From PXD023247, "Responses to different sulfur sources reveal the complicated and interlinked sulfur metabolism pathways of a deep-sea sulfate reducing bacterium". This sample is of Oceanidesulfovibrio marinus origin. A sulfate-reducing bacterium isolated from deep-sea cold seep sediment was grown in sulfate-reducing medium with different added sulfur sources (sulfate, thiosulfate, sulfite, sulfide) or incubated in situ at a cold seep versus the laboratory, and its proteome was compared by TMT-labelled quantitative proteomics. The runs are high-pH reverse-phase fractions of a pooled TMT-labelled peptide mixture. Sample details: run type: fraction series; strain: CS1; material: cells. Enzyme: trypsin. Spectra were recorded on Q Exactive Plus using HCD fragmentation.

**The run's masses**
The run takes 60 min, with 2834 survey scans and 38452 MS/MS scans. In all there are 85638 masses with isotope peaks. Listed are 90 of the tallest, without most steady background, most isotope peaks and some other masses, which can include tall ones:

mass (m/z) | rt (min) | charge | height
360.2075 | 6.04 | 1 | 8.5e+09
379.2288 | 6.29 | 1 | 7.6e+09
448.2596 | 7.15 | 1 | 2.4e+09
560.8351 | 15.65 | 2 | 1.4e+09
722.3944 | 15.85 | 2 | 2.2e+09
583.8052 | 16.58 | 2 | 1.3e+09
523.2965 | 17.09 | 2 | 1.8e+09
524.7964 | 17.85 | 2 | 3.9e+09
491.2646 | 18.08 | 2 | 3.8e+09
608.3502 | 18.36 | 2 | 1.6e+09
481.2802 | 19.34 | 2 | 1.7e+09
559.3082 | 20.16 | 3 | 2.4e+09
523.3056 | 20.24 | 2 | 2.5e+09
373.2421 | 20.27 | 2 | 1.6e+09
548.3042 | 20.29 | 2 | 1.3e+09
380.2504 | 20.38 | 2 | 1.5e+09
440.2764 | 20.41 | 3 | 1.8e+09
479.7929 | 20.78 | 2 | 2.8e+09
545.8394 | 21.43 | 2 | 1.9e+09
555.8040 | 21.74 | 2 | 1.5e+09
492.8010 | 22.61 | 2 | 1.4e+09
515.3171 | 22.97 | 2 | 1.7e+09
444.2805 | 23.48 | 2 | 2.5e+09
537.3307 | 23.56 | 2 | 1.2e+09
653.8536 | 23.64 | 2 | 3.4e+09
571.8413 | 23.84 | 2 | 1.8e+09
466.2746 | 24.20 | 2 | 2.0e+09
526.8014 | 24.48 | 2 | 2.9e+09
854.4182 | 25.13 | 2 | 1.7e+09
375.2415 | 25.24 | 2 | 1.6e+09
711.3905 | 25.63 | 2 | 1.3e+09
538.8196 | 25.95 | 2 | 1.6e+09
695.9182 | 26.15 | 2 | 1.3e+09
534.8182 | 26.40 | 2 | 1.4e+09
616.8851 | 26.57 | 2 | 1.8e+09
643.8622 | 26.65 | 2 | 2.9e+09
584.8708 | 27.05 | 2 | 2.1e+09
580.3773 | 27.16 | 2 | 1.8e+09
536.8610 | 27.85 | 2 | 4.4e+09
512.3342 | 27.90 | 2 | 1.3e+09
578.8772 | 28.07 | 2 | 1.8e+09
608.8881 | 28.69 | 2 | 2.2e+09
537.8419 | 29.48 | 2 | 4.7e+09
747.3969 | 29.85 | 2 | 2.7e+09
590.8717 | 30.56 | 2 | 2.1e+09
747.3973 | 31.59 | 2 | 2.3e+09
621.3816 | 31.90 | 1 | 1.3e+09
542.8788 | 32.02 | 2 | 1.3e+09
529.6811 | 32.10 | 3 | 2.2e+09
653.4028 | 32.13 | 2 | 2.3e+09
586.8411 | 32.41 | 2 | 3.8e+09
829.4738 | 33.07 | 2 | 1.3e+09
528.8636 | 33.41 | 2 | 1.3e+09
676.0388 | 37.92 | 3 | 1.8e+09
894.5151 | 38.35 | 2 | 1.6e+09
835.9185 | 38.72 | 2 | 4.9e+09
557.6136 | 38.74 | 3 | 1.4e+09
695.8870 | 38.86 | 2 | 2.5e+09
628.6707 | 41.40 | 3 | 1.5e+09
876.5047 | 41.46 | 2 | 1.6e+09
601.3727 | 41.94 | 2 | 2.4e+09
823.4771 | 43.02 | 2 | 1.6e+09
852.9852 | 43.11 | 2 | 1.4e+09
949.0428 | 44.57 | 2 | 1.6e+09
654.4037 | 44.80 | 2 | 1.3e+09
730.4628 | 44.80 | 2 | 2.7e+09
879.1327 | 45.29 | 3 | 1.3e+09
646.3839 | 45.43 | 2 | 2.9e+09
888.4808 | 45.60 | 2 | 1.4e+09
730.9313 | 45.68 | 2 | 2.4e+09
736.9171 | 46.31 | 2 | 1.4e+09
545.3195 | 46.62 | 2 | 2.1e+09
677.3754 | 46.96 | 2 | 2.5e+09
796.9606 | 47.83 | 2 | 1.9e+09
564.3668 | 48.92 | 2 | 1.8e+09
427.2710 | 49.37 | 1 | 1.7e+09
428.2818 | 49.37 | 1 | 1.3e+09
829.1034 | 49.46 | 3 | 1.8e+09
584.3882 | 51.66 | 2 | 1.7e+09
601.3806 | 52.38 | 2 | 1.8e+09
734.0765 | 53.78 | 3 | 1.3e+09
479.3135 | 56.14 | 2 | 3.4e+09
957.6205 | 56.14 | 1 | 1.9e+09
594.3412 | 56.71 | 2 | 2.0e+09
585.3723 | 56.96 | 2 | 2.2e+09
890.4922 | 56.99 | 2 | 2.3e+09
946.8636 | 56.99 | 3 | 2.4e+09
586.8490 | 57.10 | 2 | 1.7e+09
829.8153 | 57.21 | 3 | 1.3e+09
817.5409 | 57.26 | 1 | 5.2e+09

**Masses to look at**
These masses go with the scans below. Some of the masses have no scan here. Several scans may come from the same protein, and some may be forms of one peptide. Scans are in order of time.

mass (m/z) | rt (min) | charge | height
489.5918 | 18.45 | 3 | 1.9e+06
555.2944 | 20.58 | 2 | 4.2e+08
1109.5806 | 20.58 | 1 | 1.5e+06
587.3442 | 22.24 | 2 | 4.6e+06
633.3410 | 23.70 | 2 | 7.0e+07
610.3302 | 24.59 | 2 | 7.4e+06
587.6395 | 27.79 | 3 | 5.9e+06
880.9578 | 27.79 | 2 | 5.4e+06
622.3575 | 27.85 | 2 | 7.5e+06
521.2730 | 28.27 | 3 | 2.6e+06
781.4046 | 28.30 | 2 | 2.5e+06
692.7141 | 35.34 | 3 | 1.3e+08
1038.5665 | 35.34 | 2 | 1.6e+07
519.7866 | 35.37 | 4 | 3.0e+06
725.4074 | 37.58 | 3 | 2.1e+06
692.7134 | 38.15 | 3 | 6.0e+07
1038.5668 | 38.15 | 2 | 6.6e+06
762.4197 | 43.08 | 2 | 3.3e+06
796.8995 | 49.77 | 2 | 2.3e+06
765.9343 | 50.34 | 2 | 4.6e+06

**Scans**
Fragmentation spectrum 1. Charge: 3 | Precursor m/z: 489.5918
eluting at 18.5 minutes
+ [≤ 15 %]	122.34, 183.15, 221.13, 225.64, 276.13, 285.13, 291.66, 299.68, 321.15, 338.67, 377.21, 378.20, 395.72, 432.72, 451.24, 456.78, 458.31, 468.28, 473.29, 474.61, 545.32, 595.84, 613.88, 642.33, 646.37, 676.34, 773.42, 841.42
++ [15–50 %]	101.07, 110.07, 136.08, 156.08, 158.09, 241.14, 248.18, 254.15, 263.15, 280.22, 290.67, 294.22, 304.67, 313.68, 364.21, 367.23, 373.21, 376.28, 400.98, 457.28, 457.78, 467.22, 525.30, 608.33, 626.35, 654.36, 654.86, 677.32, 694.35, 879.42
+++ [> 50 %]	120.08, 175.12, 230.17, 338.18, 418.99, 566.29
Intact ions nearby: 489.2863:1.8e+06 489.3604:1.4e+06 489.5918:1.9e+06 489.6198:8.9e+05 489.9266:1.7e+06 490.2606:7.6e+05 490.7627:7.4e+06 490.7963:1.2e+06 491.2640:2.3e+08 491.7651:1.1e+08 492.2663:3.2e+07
Assignments:
  175.12 y1 +R
  338.18 y2 +Y
  467.22 y3 +E
  566.29 y4 +V
  694.35 y5 +Q
  841.42 y6 +F
  367.23 b1 +(+229.16)-H
  468.28 b2 +T
  525.30 b3 +G
  263.15 b3++
  626.35 b4 +T
  313.68 b4++
  773.42 b5 +F
  451.24 b6++ +Q
  158.09 y1-NH3
  321.15 y2-NH3
  676.34 y5-H2O
  677.32 y5-NH3
  338.67 y5-H2O++
  225.64 b2-H2O++
  254.15 b3-H2O++
  608.33 b4-H2O
  304.67 b4-H2O++
  378.20 b5-H2O++
  276.13 int(FQ)
  101.07 Q immonium
  110.07 H immonium
  120.08 F immonium
  136.08 Y immonium
  230.17 whole tag
Assignment: (+229.16)-HTGTFQVEYR (99%)
From: histidine kinase (DQK91_01155, A0A6P1ZMP8)

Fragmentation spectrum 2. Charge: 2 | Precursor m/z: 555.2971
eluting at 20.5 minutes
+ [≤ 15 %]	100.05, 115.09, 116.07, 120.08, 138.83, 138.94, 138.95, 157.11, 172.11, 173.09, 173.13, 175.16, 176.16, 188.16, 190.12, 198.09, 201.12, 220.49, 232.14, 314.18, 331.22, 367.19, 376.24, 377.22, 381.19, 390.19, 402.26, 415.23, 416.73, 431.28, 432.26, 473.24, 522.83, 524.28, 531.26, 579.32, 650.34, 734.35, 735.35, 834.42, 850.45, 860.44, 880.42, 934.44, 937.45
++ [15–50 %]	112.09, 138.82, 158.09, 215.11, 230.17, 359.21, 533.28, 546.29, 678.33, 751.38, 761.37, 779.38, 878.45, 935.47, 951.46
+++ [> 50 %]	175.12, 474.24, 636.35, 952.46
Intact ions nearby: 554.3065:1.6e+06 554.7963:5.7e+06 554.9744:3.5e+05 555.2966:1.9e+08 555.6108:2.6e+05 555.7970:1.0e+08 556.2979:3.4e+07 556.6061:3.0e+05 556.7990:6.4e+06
Assignments:
  175.12 y1 +R
  232.14 y2 +G
  432.26 y4 +TV
  579.32 y5 +F
  636.35 y6 +G
  751.38 y7 +N(+0.98)
  359.21 b1 +(+229.16)-E
  474.24 b2 +N(+0.98)
  531.26 b3 +G
  678.33 b4 +F
  779.38 b5 +T
  878.45 b6 +V
  935.47 b7 +G
  157.11 y1-H2O
  158.09 y1-NH3
  215.11 y2-NH3
  314.18 y3-NH3
  415.23 y4-NH3
  734.35 y7-NH3
  367.19 y7-H2O++
  761.37 b5-H2O
  860.44 b6-H2O
  331.22 a1
  650.34 a4
  850.45 a6
  546.29 parent-H2O++
  173.13 int(TV-CO)
  201.12 int(TV)
  112.09 R-NH3 immonium
  120.08 F immonium
  230.17 whole tag
Assignment: (+229.16)-EN(+0.98)GFTVGR (90%)
From: ACT domain-containing protein (DQK91_07130, A0A6P1ZK42)

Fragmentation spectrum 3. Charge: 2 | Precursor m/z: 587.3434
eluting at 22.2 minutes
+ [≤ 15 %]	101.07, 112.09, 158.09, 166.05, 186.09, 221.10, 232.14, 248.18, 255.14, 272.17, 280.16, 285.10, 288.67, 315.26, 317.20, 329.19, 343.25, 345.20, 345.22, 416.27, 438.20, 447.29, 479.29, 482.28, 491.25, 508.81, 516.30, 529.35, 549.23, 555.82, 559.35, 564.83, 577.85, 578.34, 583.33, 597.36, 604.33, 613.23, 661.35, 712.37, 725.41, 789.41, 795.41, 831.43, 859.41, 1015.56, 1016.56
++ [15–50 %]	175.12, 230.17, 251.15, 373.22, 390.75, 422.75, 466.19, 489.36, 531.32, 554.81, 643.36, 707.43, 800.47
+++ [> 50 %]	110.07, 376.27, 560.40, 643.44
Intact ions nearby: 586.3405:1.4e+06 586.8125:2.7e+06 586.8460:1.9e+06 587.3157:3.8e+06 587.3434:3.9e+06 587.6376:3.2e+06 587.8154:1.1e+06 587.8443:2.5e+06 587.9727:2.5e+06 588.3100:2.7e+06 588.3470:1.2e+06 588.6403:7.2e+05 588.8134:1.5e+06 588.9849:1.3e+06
Assignments:
  175.12 y1 +R
  531.32 y5
  831.43 y8 +QGD
  343.25 b1 +(+229.16)-L
  643.36 b4 +QGD
  158.09 y1-NH3
  315.26 a1
  578.34 parent-H2O++
  101.07 Q immonium
  112.09 R-NH3 immonium
  230.17 whole tag
Assignment: (+229.16)-LQGDITAAR (30%)
From: O-acetyl-ADP-ribose deacetylase (DQK91_06985, A0A6P1ZK56), if the peptide is right

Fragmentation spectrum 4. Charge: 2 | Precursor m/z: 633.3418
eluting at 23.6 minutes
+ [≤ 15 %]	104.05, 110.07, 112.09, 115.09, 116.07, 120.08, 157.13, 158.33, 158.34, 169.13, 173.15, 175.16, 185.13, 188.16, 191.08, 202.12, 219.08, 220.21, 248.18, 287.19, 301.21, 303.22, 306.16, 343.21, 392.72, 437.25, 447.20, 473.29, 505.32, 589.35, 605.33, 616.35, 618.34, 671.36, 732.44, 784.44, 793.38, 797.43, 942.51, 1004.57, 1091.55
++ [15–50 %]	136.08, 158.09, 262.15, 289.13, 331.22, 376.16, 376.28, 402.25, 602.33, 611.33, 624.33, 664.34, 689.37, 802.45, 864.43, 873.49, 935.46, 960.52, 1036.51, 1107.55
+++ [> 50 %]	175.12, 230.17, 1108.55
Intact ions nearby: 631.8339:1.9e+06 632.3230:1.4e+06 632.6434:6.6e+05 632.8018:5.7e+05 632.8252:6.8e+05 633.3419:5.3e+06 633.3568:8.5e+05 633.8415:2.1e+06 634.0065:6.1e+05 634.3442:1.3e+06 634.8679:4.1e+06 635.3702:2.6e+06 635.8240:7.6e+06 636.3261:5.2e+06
Assignments:
  175.12 y1 +R
  306.16 y2 +M
  664.34 y6
  793.38 y7 +E
  864.43 y8 +A
  935.46 y9 +A
  331.22 b1 +(+229.16)-T
  402.25 b2 +A
  473.29 b3 +A
  602.33 b4 +E
  689.37 b5 +S
  802.45 b6 +L
  873.49 b7 +A
  960.52 b8 +S
  158.09 y1-NH3
  289.13 y2-NH3
  376.16 y3-NH3
  447.20 y4-NH3
  671.36 b5-H2O
  784.44 b6-H2O
  942.51 b8-H2O
  303.22 a1
  624.33 parent-H2O++
  157.13 int(LA-CO)
  185.13 int(LA)
  191.08 int(SM-CO)
  219.08 int(SM)
  104.05 M immonium
  112.09 R-NH3 immonium
  230.17 whole tag
Assignment: (+229.16)-TAAESLASMR (99%)
From: O-acetyl-ADP-ribose deacetylase (DQK91_06985, A0A6P1ZK56)

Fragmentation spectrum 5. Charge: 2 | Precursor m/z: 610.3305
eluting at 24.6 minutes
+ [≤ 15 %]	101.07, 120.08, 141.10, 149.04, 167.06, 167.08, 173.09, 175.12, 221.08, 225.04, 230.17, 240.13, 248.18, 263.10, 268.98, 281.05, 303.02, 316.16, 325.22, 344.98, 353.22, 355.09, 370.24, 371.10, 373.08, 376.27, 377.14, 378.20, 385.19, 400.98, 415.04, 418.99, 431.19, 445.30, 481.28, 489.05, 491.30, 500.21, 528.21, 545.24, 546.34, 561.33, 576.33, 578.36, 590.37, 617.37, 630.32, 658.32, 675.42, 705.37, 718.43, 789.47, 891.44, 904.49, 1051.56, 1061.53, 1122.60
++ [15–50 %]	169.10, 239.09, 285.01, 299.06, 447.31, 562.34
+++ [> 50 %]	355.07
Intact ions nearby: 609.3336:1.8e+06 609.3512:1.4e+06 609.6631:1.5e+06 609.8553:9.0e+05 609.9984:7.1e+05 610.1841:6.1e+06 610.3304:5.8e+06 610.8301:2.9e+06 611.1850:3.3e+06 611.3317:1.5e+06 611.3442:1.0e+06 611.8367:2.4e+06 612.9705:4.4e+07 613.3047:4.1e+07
Assignments: no assignments
Assignment: no confident match

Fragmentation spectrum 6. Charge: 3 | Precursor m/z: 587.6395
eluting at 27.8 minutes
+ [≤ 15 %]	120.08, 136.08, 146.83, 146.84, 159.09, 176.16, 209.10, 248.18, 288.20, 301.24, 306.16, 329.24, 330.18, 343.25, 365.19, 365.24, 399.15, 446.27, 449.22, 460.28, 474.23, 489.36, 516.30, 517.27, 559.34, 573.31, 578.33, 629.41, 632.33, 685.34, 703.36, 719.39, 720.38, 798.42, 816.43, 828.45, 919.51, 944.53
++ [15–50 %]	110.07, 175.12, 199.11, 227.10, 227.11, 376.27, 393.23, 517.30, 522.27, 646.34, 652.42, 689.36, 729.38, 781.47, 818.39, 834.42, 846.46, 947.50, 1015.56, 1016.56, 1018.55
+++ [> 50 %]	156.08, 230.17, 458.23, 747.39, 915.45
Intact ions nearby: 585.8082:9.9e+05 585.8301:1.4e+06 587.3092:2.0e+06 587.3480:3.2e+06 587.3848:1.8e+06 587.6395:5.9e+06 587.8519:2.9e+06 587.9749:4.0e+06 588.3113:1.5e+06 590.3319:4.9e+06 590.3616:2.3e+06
Assignments:
  175.12 y1 +R
  446.27 y4 +TAV
  632.33 y6 +DA
  689.36 y7 +G
  818.39 y8 +E
  915.45 y9 +P
  458.23 y9++
  329.24 b1 +(+229.16)-V
  460.28 b2 +M
  517.30 b3 +G
  646.34 b4 +E
  747.39 b5 +T
  846.46 b6 +V
  449.22 y9-H2O++
  729.38 b5-H2O
  828.45 b6-H2O
  301.24 a1
  719.39 a5
  399.15 int(PEGD)
  230.17 whole tag
Assignment: (+229.16)-VMGETVPEGDATAVR (99%)
From: Bax inhibitor-1/YccA family protein (E8L03_00110, A0ABX6N9Z9)

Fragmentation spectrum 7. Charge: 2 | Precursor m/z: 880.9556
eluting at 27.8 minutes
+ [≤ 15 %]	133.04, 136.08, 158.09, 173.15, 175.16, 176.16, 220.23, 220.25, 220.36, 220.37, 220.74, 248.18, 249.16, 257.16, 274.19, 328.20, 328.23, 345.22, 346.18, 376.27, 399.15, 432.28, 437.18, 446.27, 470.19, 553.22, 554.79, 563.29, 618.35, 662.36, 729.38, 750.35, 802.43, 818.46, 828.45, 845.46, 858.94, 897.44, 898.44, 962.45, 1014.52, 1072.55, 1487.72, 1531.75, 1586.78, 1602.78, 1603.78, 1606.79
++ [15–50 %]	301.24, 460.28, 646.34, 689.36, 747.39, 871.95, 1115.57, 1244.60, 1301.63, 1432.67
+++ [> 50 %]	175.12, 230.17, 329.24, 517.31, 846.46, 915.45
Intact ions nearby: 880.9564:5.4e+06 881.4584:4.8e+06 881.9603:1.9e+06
Same neutral mass as scan 6, in a different charge state and at about the same time. Recurring here: that scan's b2, b4, b5, b6, y1, y4, y7 and y9.
Assignments:
  175.12 y1 +R
  274.19 y2 +V
  345.22 y3 +A
  446.27 y4 +T
  689.36 y7 +GDA
  915.45 y9 +PE
  1014.52 y10 +V
  1115.57 y11 +T
  1301.63 y13 +GE
  1432.67 y14 +M
  329.24 b1 +(+229.16)-V
  460.28 b2 +M
  646.34 b4 +GE
  747.39 b5 +T
  846.46 b6 +V
  1072.55 b8 +PE
  1244.60 b10 +GD
  1487.72 b13 +ATA
  1586.78 b14 +V
  158.09 y1-NH3
  257.16 y2-NH3
  328.20 y3-NH3
  897.44 y9-H2O
  729.38 b5-H2O
  828.45 b6-H2O
  301.24 a1
  432.28 a2
  618.35 a4
  818.46 a6
  871.95 parent-H2O++
  399.15 int(PEGD)
  470.19 int(PEGDA)
  230.17 whole tag
Assignment: (+229.16)-VMGETVPEGDATAVR (99%)
From: Bax inhibitor-1/YccA family protein (E8L03_00110, A0ABX6N9Z9)

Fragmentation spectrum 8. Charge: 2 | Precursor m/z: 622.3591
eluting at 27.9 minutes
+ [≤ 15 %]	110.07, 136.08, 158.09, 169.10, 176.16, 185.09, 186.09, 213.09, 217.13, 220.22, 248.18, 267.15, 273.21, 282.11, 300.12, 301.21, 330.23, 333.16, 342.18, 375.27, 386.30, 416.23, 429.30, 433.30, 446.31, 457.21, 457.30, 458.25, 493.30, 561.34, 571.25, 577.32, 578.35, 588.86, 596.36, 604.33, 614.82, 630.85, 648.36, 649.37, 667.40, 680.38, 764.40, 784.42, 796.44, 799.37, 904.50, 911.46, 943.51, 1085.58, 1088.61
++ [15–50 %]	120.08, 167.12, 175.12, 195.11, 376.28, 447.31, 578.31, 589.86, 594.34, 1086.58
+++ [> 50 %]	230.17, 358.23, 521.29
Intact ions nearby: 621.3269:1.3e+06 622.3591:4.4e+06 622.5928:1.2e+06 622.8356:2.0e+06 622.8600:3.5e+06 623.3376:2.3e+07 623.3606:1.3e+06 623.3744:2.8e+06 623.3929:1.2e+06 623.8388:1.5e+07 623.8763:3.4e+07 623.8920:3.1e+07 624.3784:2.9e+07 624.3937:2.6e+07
Assignments:
  376.28 y1 +K(+229.16)
  433.30 y2 +G
  596.36 y3 +Y
  667.40 y4 +A
  796.44 y5 +E
  943.51 y6 +F
  301.21 b1 +(+229.16)-A
  577.32 b3 +FE
  648.36 b4 +A
  578.35 y3-H2O
  273.21 a1
  120.08 F immonium
  136.08 Y immonium
  230.17 whole tag
Assignment: (+229.16)-AFEAYGK(+229.16) (90%)
From: Flagellar basal-body rod protein FlgF (flgF, A0A6P1ZHR2)

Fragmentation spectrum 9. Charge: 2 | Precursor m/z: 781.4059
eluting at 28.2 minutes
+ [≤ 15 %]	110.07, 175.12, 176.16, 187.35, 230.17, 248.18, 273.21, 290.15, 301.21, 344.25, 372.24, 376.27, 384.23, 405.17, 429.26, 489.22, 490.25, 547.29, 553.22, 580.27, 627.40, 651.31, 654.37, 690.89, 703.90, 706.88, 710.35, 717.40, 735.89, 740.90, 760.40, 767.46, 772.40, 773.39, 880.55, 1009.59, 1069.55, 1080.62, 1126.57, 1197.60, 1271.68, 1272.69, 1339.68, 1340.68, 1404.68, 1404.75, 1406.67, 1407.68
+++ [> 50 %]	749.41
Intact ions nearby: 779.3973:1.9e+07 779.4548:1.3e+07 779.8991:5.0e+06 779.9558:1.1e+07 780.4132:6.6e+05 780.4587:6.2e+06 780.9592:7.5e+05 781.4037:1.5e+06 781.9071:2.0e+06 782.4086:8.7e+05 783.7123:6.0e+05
Assignments:
  175.12 y1 +R
  553.22 y4 +AC(+57.02)M(+15.99)
  301.21 b1 +(+229.16)-A
  372.24 b2 +A
  429.26 b3 +G
  654.37 b5 +PQ
  767.46 b6 +L
  880.55 b7 +L
  1009.59 b8 +E
  1080.62 b9 +A
  489.22 y4-CH4SO
  1069.55 y9-CH4SO
  1126.57 y10-CH4SO
  1197.60 y11-CH4SO
  273.21 a1
  344.25 a2
  749.41 parent-CH4SO++
  772.40 parent-H2O++
  230.17 whole tag
Assignment: (+229.16)-AAGPQLLEAC(+57.02)M(+15.99)R (99%)
From: O-acetyl-ADP-ribose deacetylase (DQK91_06985, A0A6P1ZK56)

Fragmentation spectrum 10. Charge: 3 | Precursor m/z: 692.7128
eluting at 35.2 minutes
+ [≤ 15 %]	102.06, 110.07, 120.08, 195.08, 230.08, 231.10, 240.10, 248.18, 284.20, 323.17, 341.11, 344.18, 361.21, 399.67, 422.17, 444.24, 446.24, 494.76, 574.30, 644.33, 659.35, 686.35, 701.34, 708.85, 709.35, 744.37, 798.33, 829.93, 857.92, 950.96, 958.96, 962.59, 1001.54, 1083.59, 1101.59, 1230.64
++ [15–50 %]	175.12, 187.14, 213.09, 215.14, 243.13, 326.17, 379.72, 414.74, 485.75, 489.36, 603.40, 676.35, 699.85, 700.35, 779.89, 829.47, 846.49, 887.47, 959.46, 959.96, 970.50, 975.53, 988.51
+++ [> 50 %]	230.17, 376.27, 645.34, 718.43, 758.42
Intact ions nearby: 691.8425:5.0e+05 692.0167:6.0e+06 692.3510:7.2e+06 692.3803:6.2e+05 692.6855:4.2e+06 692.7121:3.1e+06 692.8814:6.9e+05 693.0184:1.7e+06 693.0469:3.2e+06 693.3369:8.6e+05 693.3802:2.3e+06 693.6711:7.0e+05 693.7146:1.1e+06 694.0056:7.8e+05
Assignments:
  376.27 y1 +K(+229.16)
  489.36 y2 +I
  603.40 y3 +N
  718.43 y4 +N(+0.98)
  846.49 y5 +Q
  975.53 y6 +E
  446.24 b2 +(+229.16)-TD
  574.30 b3 +Q
  645.34 b4 +A
  758.42 b5 +I
  887.47 b6 +E
  988.51 b7 +T
  1101.59 b8 +L
  1230.64 b9 +E
  829.47 y5-NH3
  970.50 b7-H2O
  1083.59 b8-H2O
  187.14 int(TL-CO)
  213.09 int(ET-H2O)
  215.14 int(TL)
  230.08 int(N(+0.98)N)
  231.10 int(ET)
  243.13 int(IE)
  326.17 int(IET-H2O)
  344.18 int(IET)
  102.06 E immonium
  230.17 whole tag
Assignment: (+229.16)-TDQAIETLEQN(+0.98)NIK(+229.16) (95%)
From: ACT domain-containing protein (DQK91_07130, A0A6P1ZK42)

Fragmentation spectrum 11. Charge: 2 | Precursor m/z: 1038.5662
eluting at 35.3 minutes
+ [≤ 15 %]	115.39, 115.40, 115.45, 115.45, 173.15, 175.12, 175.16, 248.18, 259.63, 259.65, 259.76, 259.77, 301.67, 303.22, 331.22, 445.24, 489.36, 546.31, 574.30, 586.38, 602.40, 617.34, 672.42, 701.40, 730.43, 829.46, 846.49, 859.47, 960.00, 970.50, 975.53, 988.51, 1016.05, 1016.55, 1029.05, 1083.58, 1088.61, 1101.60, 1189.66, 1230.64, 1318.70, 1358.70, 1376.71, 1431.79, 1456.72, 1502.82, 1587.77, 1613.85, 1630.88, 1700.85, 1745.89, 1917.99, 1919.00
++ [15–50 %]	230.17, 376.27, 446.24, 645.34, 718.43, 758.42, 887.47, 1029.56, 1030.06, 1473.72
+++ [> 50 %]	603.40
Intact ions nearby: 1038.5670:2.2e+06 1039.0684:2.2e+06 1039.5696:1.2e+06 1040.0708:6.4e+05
The same neutral mass as scan 10, at another charge and at about the same time. Shared peaks include scan 10's b8, b9, y1, y2, y3, y4, y5 and y6.
Assignments:
  376.27 y1 +K(+229.16)
  489.36 y2 +I
  603.40 y3 +N
  718.43 y4 +N(+0.98)
  846.49 y5 +Q
  975.53 y6 +E
  1088.61 y7 +L
  1189.66 y8 +T
  1318.70 y9 +E
  1431.79 y10 +I
  1502.82 y11 +A
  1630.88 y12 +Q
  1745.89 y13 +D
  331.22 b1 +(+229.16)-T
  446.24 b2 +D
  574.30 b3 +Q
  645.34 b4 +A
  758.42 b5 +I
  887.47 b6 +E
  988.51 b7 +T
  1101.60 b8 +L
  1230.64 b9 +E
  1358.70 b10 +Q
  1473.72 b11 +N(+0.98)
  1587.77 b12 +N
  1700.85 b13 +I
  586.38 y3-NH3
  701.40 y4-NH3
  829.46 y5-NH3
  1613.85 y12-NH3
  970.50 b7-H2O
  1083.58 b8-H2O
  303.22 a1
  546.31 a3
  617.34 a4
  730.43 a5
  859.47 a6
  1029.56 parent-H2O++
  1030.06 parent-NH3++
  230.17 whole tag
Assignment: (+229.16)-TDQAIETLEQN(+0.98)NIK(+229.16) (99%)
From: ACT domain-containing protein (DQK91_07130, A0A6P1ZK42)

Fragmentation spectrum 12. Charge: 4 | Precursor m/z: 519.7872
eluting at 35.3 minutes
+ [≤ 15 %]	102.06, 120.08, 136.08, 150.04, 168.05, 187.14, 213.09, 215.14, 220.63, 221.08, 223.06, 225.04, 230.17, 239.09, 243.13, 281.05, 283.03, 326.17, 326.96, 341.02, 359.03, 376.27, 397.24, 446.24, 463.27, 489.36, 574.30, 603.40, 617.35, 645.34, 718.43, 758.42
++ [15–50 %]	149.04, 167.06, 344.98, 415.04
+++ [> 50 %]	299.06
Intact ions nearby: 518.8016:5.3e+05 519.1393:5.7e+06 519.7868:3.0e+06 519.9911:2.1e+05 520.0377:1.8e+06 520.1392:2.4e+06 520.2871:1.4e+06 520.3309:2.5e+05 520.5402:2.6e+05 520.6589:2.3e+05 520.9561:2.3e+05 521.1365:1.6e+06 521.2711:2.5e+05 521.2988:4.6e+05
Same neutral mass as scan 11, at another charge and at about the same time. Recurring here: scan 11's b2, b3, b4, b5, y1, y2, y3 and y4.
Assignments:
  376.27 y1 +K(+229.16)
  489.36 y2 +I
  603.40 y3 +N
  718.43 y4 +N(+0.98)
  446.24 b2 +(+229.16)-TD
  574.30 b3 +Q
  645.34 b4 +A
  758.42 b5 +I
  617.35 a4
  102.06 E immonium
  230.17 whole tag
Assignment: (+229.16)-TDQAIETLEQN(+0.98)NIK(+229.16) (85%)
From: ACT domain-containing protein (DQK91_07130, A0A6P1ZK42)

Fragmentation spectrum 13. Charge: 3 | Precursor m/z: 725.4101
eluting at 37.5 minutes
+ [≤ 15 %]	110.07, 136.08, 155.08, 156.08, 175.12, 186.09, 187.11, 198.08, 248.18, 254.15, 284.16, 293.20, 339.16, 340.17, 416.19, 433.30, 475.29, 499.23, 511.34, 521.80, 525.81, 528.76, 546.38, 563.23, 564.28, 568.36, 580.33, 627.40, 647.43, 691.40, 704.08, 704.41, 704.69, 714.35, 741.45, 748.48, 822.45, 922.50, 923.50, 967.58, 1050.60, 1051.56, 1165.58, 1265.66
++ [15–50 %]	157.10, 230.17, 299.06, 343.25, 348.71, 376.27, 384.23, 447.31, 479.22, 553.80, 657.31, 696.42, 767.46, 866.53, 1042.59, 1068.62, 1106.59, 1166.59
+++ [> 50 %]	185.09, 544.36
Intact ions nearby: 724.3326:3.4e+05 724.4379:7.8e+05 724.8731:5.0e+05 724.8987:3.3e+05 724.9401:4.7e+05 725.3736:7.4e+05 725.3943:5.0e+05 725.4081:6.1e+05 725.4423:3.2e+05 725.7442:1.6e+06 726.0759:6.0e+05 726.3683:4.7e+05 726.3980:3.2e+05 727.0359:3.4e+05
Assignments:
  376.27 y1 +K(+229.16)
  447.31 y2 +A
  544.36 y3 +P
  691.40 y4 +M(+15.99)
  1106.59 y8
  553.80 y8++
  343.25 b1 +(+229.16)-L
  511.34 b3 +PA
  568.36 b4 +G
  696.42 b5 +Q
  767.46 b6 +A
  866.53 b7 +V
  967.58 b8 +T
  1068.62 b9 +T
  627.40 y4-CH4SO
  741.45 y5-CH4SO
  1042.59 y8-CH4SO
  521.80 y8-CH4SO++
  416.19 int(PGFN)
  563.23 int(PGFNM(+15.99))
  230.17 whole tag
Assignment: (+229.16)-LPAGQAVTTPGFNM(+15.99)PAK(+229.16) (99%)
From: O-acetyl-ADP-ribose deacetylase (DQK91_06985, A0A6P1ZK56)

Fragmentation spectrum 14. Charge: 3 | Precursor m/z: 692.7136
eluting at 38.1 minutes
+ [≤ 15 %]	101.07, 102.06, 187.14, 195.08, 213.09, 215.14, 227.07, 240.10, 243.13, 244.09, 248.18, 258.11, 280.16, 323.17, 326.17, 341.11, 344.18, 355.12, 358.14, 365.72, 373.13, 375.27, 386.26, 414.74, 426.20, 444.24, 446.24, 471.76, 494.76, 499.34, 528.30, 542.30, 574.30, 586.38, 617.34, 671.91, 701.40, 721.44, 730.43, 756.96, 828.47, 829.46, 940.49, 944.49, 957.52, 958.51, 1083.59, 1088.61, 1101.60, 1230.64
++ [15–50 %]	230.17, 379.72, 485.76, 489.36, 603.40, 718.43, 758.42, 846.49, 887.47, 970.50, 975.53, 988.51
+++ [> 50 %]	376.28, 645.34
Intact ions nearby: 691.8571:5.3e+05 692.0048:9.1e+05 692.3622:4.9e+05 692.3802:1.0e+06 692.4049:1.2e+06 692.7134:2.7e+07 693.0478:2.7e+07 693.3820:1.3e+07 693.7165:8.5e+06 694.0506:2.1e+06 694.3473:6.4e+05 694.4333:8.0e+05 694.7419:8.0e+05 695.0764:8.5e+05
The same neutral mass as scan 12, in a different charge state, but 3 min later. The peaks in common include that scan's b2, b3, b4, b5, y1, y2, y3 and y4.
Assignments:
  376.28 y1 +K(+229.16)
  489.36 y2 +I
  603.40 y3 +N
  718.43 y4 +N(+0.98)
  846.49 y5 +Q
  975.53 y6 +E
  1088.61 y7 +L
  446.24 b2 +(+229.16)-TD
  574.30 b3 +Q
  645.34 b4 +A
  758.42 b5 +I
  887.47 b6 +E
  988.51 b7 +T
  1101.60 b8 +L
  1230.64 b9 +E
  586.38 y3-NH3
  701.40 y4-NH3
  829.46 y5-NH3
  957.52 y6-H2O
  958.51 y6-NH3
  970.50 b7-H2O
  1083.59 b8-H2O
  617.34 a4
  730.43 a5
  187.14 int(TL-CO)
  215.14 int(TL)
  240.10 int(EQ-H2O)
  243.13 int(IE)
  244.09 int(DQ)
  258.11 int(EQ)
  326.17 int(IET-H2O)
  344.18 int(IET)
  355.12 int(EQN(+0.98)-H2O)
  358.14 int(QN(+0.98)N)
  373.13 int(EQN(+0.98))
  101.07 Q immonium
  102.06 E immonium
  230.17 whole tag
Assignment: (+229.16)-TDQAIETLEQN(+0.98)NIK(+229.16) (98%)
From: ACT domain-containing protein (DQK91_07130, A0A6P1ZK42)

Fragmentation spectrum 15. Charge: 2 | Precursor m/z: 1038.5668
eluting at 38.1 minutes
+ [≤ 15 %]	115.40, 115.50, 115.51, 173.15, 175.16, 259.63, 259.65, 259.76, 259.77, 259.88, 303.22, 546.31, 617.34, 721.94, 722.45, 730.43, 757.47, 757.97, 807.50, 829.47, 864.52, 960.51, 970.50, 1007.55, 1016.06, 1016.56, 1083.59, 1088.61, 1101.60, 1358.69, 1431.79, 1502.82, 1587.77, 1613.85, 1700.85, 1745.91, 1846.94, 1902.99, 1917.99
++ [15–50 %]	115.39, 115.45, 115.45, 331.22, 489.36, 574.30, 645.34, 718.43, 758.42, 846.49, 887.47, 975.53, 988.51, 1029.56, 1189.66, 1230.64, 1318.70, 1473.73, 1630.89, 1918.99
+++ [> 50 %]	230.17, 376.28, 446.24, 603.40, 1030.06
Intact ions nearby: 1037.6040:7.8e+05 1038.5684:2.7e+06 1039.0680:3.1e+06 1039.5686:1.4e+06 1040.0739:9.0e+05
Same neutral mass as scan 14, in a different charge state and at about the same time. Shared peaks include scan 14's b9, y1, y2, y3, y4, y5, y6 and y7.
Assignments:
  376.28 y1 +K(+229.16)
  489.36 y2 +I
  603.40 y3 +N
  718.43 y4 +N(+0.98)
  846.49 y5 +Q
  975.53 y6 +E
  1088.61 y7 +L
  1189.66 y8 +T
  1318.70 y9 +E
  1431.79 y10 +I
  1502.82 y11 +A
  1630.89 y12 +Q
  1745.91 y13 +D
  331.22 b1 +(+229.16)-T
  446.24 b2 +D
  574.30 b3 +Q
  645.34 b4 +A
  758.42 b5 +I
  887.47 b6 +E
  988.51 b7 +T
  1101.60 b8 +L
  1230.64 b9 +E
  1358.69 b10 +Q
  1473.73 b11 +N(+0.98)
  1587.77 b12 +N
  1700.85 b13 +I
  829.47 y5-NH3
  1613.85 y12-NH3
  970.50 b7-H2O
  1083.59 b8-H2O
  303.22 a1
  546.31 a3
  617.34 a4
  730.43 a5
  1029.56 parent-H2O++
  1030.06 parent-NH3++
  230.17 whole tag
Assignment: (+229.16)-TDQAIETLEQN(+0.98)NIK(+229.16) (99%)
From: ACT domain-containing protein (DQK91_07130, A0A6P1ZK42)

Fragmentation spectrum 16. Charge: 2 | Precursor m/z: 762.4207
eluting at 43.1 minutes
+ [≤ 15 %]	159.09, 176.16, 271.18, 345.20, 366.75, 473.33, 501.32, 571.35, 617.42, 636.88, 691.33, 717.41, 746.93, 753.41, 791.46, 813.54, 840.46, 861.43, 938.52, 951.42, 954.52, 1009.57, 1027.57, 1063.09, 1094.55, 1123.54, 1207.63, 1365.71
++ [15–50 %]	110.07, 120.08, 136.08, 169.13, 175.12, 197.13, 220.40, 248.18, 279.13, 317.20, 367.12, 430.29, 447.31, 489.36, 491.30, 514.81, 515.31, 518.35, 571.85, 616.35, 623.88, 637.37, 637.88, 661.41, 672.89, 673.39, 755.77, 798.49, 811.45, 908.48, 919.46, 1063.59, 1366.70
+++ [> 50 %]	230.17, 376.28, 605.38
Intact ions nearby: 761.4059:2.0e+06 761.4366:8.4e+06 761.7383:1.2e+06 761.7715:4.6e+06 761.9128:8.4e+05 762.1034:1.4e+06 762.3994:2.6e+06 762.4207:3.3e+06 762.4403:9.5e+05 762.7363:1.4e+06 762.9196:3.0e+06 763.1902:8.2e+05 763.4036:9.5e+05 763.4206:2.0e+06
Assignments:
  175.12 y1 +R
  605.38 y5
  908.48 y8 +TSD
  1094.55 y10 +AD
  1207.63 y11 +L
  317.20 b1 +(+229.16)-S
  430.29 b2 +L
  501.32 b3 +A
  616.35 b4 +D
  919.46 b7 +TSD
  1123.54 b9 +FG
  271.18 y2-NH3
  473.33 a3
  753.41 parent-H2O++
  120.08 F immonium
  230.17 whole tag
Assignment: (+229.16)-SLADTSDFGILR (99%)
From: ACT domain-containing protein (DQK91_07130, A0A6P1ZK42)

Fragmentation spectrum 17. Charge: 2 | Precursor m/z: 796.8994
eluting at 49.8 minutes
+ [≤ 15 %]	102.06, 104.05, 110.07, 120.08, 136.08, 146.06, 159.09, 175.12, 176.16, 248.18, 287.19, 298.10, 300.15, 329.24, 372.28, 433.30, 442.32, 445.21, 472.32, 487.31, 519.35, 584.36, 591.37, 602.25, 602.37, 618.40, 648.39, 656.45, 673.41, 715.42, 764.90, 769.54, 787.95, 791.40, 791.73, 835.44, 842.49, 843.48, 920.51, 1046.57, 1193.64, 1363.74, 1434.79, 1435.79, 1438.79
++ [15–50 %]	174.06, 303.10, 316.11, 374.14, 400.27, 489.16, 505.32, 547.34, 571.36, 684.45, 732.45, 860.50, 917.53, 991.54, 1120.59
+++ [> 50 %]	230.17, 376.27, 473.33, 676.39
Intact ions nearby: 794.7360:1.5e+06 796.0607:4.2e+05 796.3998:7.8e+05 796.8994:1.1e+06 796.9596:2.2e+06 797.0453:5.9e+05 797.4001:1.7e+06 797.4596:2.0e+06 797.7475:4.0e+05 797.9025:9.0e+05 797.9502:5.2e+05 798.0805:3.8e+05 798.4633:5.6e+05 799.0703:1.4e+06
Assignments:
  376.27 y1 +K(+229.16)
  505.32 y2 +E
  618.40 y3 +L
  732.45 y4 +N
  860.50 y5 +Q
  991.54 y6 +M
  174.06 b1 +(+42.01)-M
  303.10 b2 +E
  374.14 b3 +A
  489.16 b4 +D
  602.25 b5 +L
  487.31 y2-H2O
  715.42 y4-NH3
  842.49 y5-H2O
  843.48 y5-NH3
  146.06 a1
  298.10 int(EAD-H2O)
  300.15 int(ADL)
  316.11 int(EAD)
  102.06 E immonium
  104.05 M immonium
  230.17 whole tag
Assignment: (+42.01)-MEADLMQNLEK(+229.16) (99%)
From: NADH dehydrogenase FAD-containing subunit (E8L03_01905, A0ABX6NAZ2)
Further peaks fit a co-eluting peptide: (+229.16)-GLFEPFAEPK(+229.16) [z=2] - b2 400.27, y2 473.33, b3 547.34, y3 602.37, y4 673.41, b4 676.39, y6 917.53, b6 920.51, y7 1046.57, b8 1120.59, y8 1193.64

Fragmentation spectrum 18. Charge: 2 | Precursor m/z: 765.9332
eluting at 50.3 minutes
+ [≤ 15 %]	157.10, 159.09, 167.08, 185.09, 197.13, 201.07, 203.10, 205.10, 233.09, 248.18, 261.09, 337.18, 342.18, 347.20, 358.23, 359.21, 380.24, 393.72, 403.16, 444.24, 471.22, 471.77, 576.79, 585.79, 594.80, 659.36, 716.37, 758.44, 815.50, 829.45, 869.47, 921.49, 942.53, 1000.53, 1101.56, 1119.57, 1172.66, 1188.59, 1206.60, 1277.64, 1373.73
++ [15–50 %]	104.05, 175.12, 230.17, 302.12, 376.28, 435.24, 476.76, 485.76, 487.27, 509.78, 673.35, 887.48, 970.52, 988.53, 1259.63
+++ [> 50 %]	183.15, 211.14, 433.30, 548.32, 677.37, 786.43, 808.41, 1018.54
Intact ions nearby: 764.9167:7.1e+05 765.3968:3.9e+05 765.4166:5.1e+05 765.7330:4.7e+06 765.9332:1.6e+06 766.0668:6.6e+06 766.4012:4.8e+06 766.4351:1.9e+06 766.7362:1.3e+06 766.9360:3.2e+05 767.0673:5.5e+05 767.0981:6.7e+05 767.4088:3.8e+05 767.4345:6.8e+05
Assignments:
  175.12 y1 +R
  347.20 y3 +TA
  815.50 y7
  1172.66 y10 +LED
  359.21 b1 +(+229.16)-E
  716.37 b4 +LED
  829.45 b5 +L
  942.53 b6 +L
  230.17 whole tag
Assignment: (+229.16)-ELEDLLIETAR (90%)
From: histidine kinase (DQK91_01155, A0A6P1ZMP8)
Further peaks fit a co-eluting peptide: (+229.16)-QEWLTTMSAPIMEDGK(+229.16) [z=3] - y1 376.28, y2 433.30, b2 487.27, y3 548.32, b3 673.35, y4 677.37, b4 786.43, y5 808.41, b5 887.48, y6 921.49, b6 988.53, y7 1018.54, b7 1119.57, b8 1206.60, b9 1277.64

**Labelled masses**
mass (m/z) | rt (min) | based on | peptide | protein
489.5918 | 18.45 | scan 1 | (+229.16)-HTGTFQVEYR | histidine kinase (A0A6P1ZMP8)
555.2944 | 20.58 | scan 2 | (+229.16)-EN(+0.98)GFTVGR | ACT domain-containing protein (A0A6P1ZK42)
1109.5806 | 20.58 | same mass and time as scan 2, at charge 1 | (+229.16)-EN(+0.98)GFTVGR | ACT domain-containing protein (A0A6P1ZK42)
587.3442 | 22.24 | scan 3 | (+229.16)-LQGDITAAR (only a guess) | O-acetyl-ADP-ribose deacetylase (A0A6P1ZK56), if the peptide is right
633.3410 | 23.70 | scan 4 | (+229.16)-TAAESLASMR | O-acetyl-ADP-ribose deacetylase (A0A6P1ZK56)
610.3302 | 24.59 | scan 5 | unlabelled | -
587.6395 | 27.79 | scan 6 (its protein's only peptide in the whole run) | (+229.16)-VMGETVPEGDATAVR | Bax inhibitor-1/YccA family protein (A0ABX6N9Z9) (rests on one peptide)
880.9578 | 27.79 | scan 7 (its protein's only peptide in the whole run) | (+229.16)-VMGETVPEGDATAVR | Bax inhibitor-1/YccA family protein (A0ABX6N9Z9) (rests on one peptide)
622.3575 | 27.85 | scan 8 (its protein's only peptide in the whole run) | (+229.16)-AFEAYGK(+229.16) | flgF (rests on one peptide)
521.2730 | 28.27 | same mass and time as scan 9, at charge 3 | (+229.16)-AAGPQLLEAC(+57.02)M(+15.99)R | O-acetyl-ADP-ribose deacetylase (A0A6P1ZK56)
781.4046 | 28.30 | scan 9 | (+229.16)-AAGPQLLEAC(+57.02)M(+15.99)R | O-acetyl-ADP-ribose deacetylase (A0A6P1ZK56)
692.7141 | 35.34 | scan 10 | (+229.16)-TDQAIETLEQN(+0.98)NIK(+229.16) | ACT domain-containing protein (A0A6P1ZK42)
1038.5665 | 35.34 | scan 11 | (+229.16)-TDQAIETLEQN(+0.98)NIK(+229.16) | ACT domain-containing protein (A0A6P1ZK42)
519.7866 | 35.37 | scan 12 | (+229.16)-TDQAIETLEQN(+0.98)NIK(+229.16) | ACT domain-containing protein (A0A6P1ZK42)
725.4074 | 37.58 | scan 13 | (+229.16)-LPAGQAVTTPGFNM(+15.99)PAK(+229.16) | O-acetyl-ADP-ribose deacetylase (A0A6P1ZK56)
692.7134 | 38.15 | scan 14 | (+229.16)-TDQAIETLEQN(+0.98)NIK(+229.16) | ACT domain-containing protein (A0A6P1ZK42)
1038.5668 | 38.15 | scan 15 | (+229.16)-TDQAIETLEQN(+0.98)NIK(+229.16) | ACT domain-containing protein (A0A6P1ZK42)
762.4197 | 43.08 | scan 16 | (+229.16)-SLADTSDFGILR | ACT domain-containing protein (A0A6P1ZK42)
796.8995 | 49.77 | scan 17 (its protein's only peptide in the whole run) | (+42.01)-MEADLMQNLEK(+229.16) | NADH dehydrogenase FAD-containing subunit (A0ABX6NAZ2) (rests on one peptide)
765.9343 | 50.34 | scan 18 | (+229.16)-ELEDLLIETAR | histidine kinase (A0A6P1ZMP8)

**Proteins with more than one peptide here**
- Scans 1 and 18: 2 peptides of histidine kinase (DQK91_01155, A0A6P1ZMP8). These scans cover residues 1070-1080 and 1295-1304 of its 1874 residues.
- Scans 2, 10, 11, 12, 14, 15 and 16: 3 peptides of ACT domain-containing protein (DQK91_07130, A0A6P1ZK42). These scans cover residues 35-46, 61-68 and 120-133 of its 143 residues.
- Scans 4, 9 and 13: 3 peptides of O-acetyl-ADP-ribose deacetylase (DQK91_06985, A0A6P1ZK56). These scans cover residues 49-60, 68-84 and 148-157 of its 190 residues. Scan 3 may belong here too.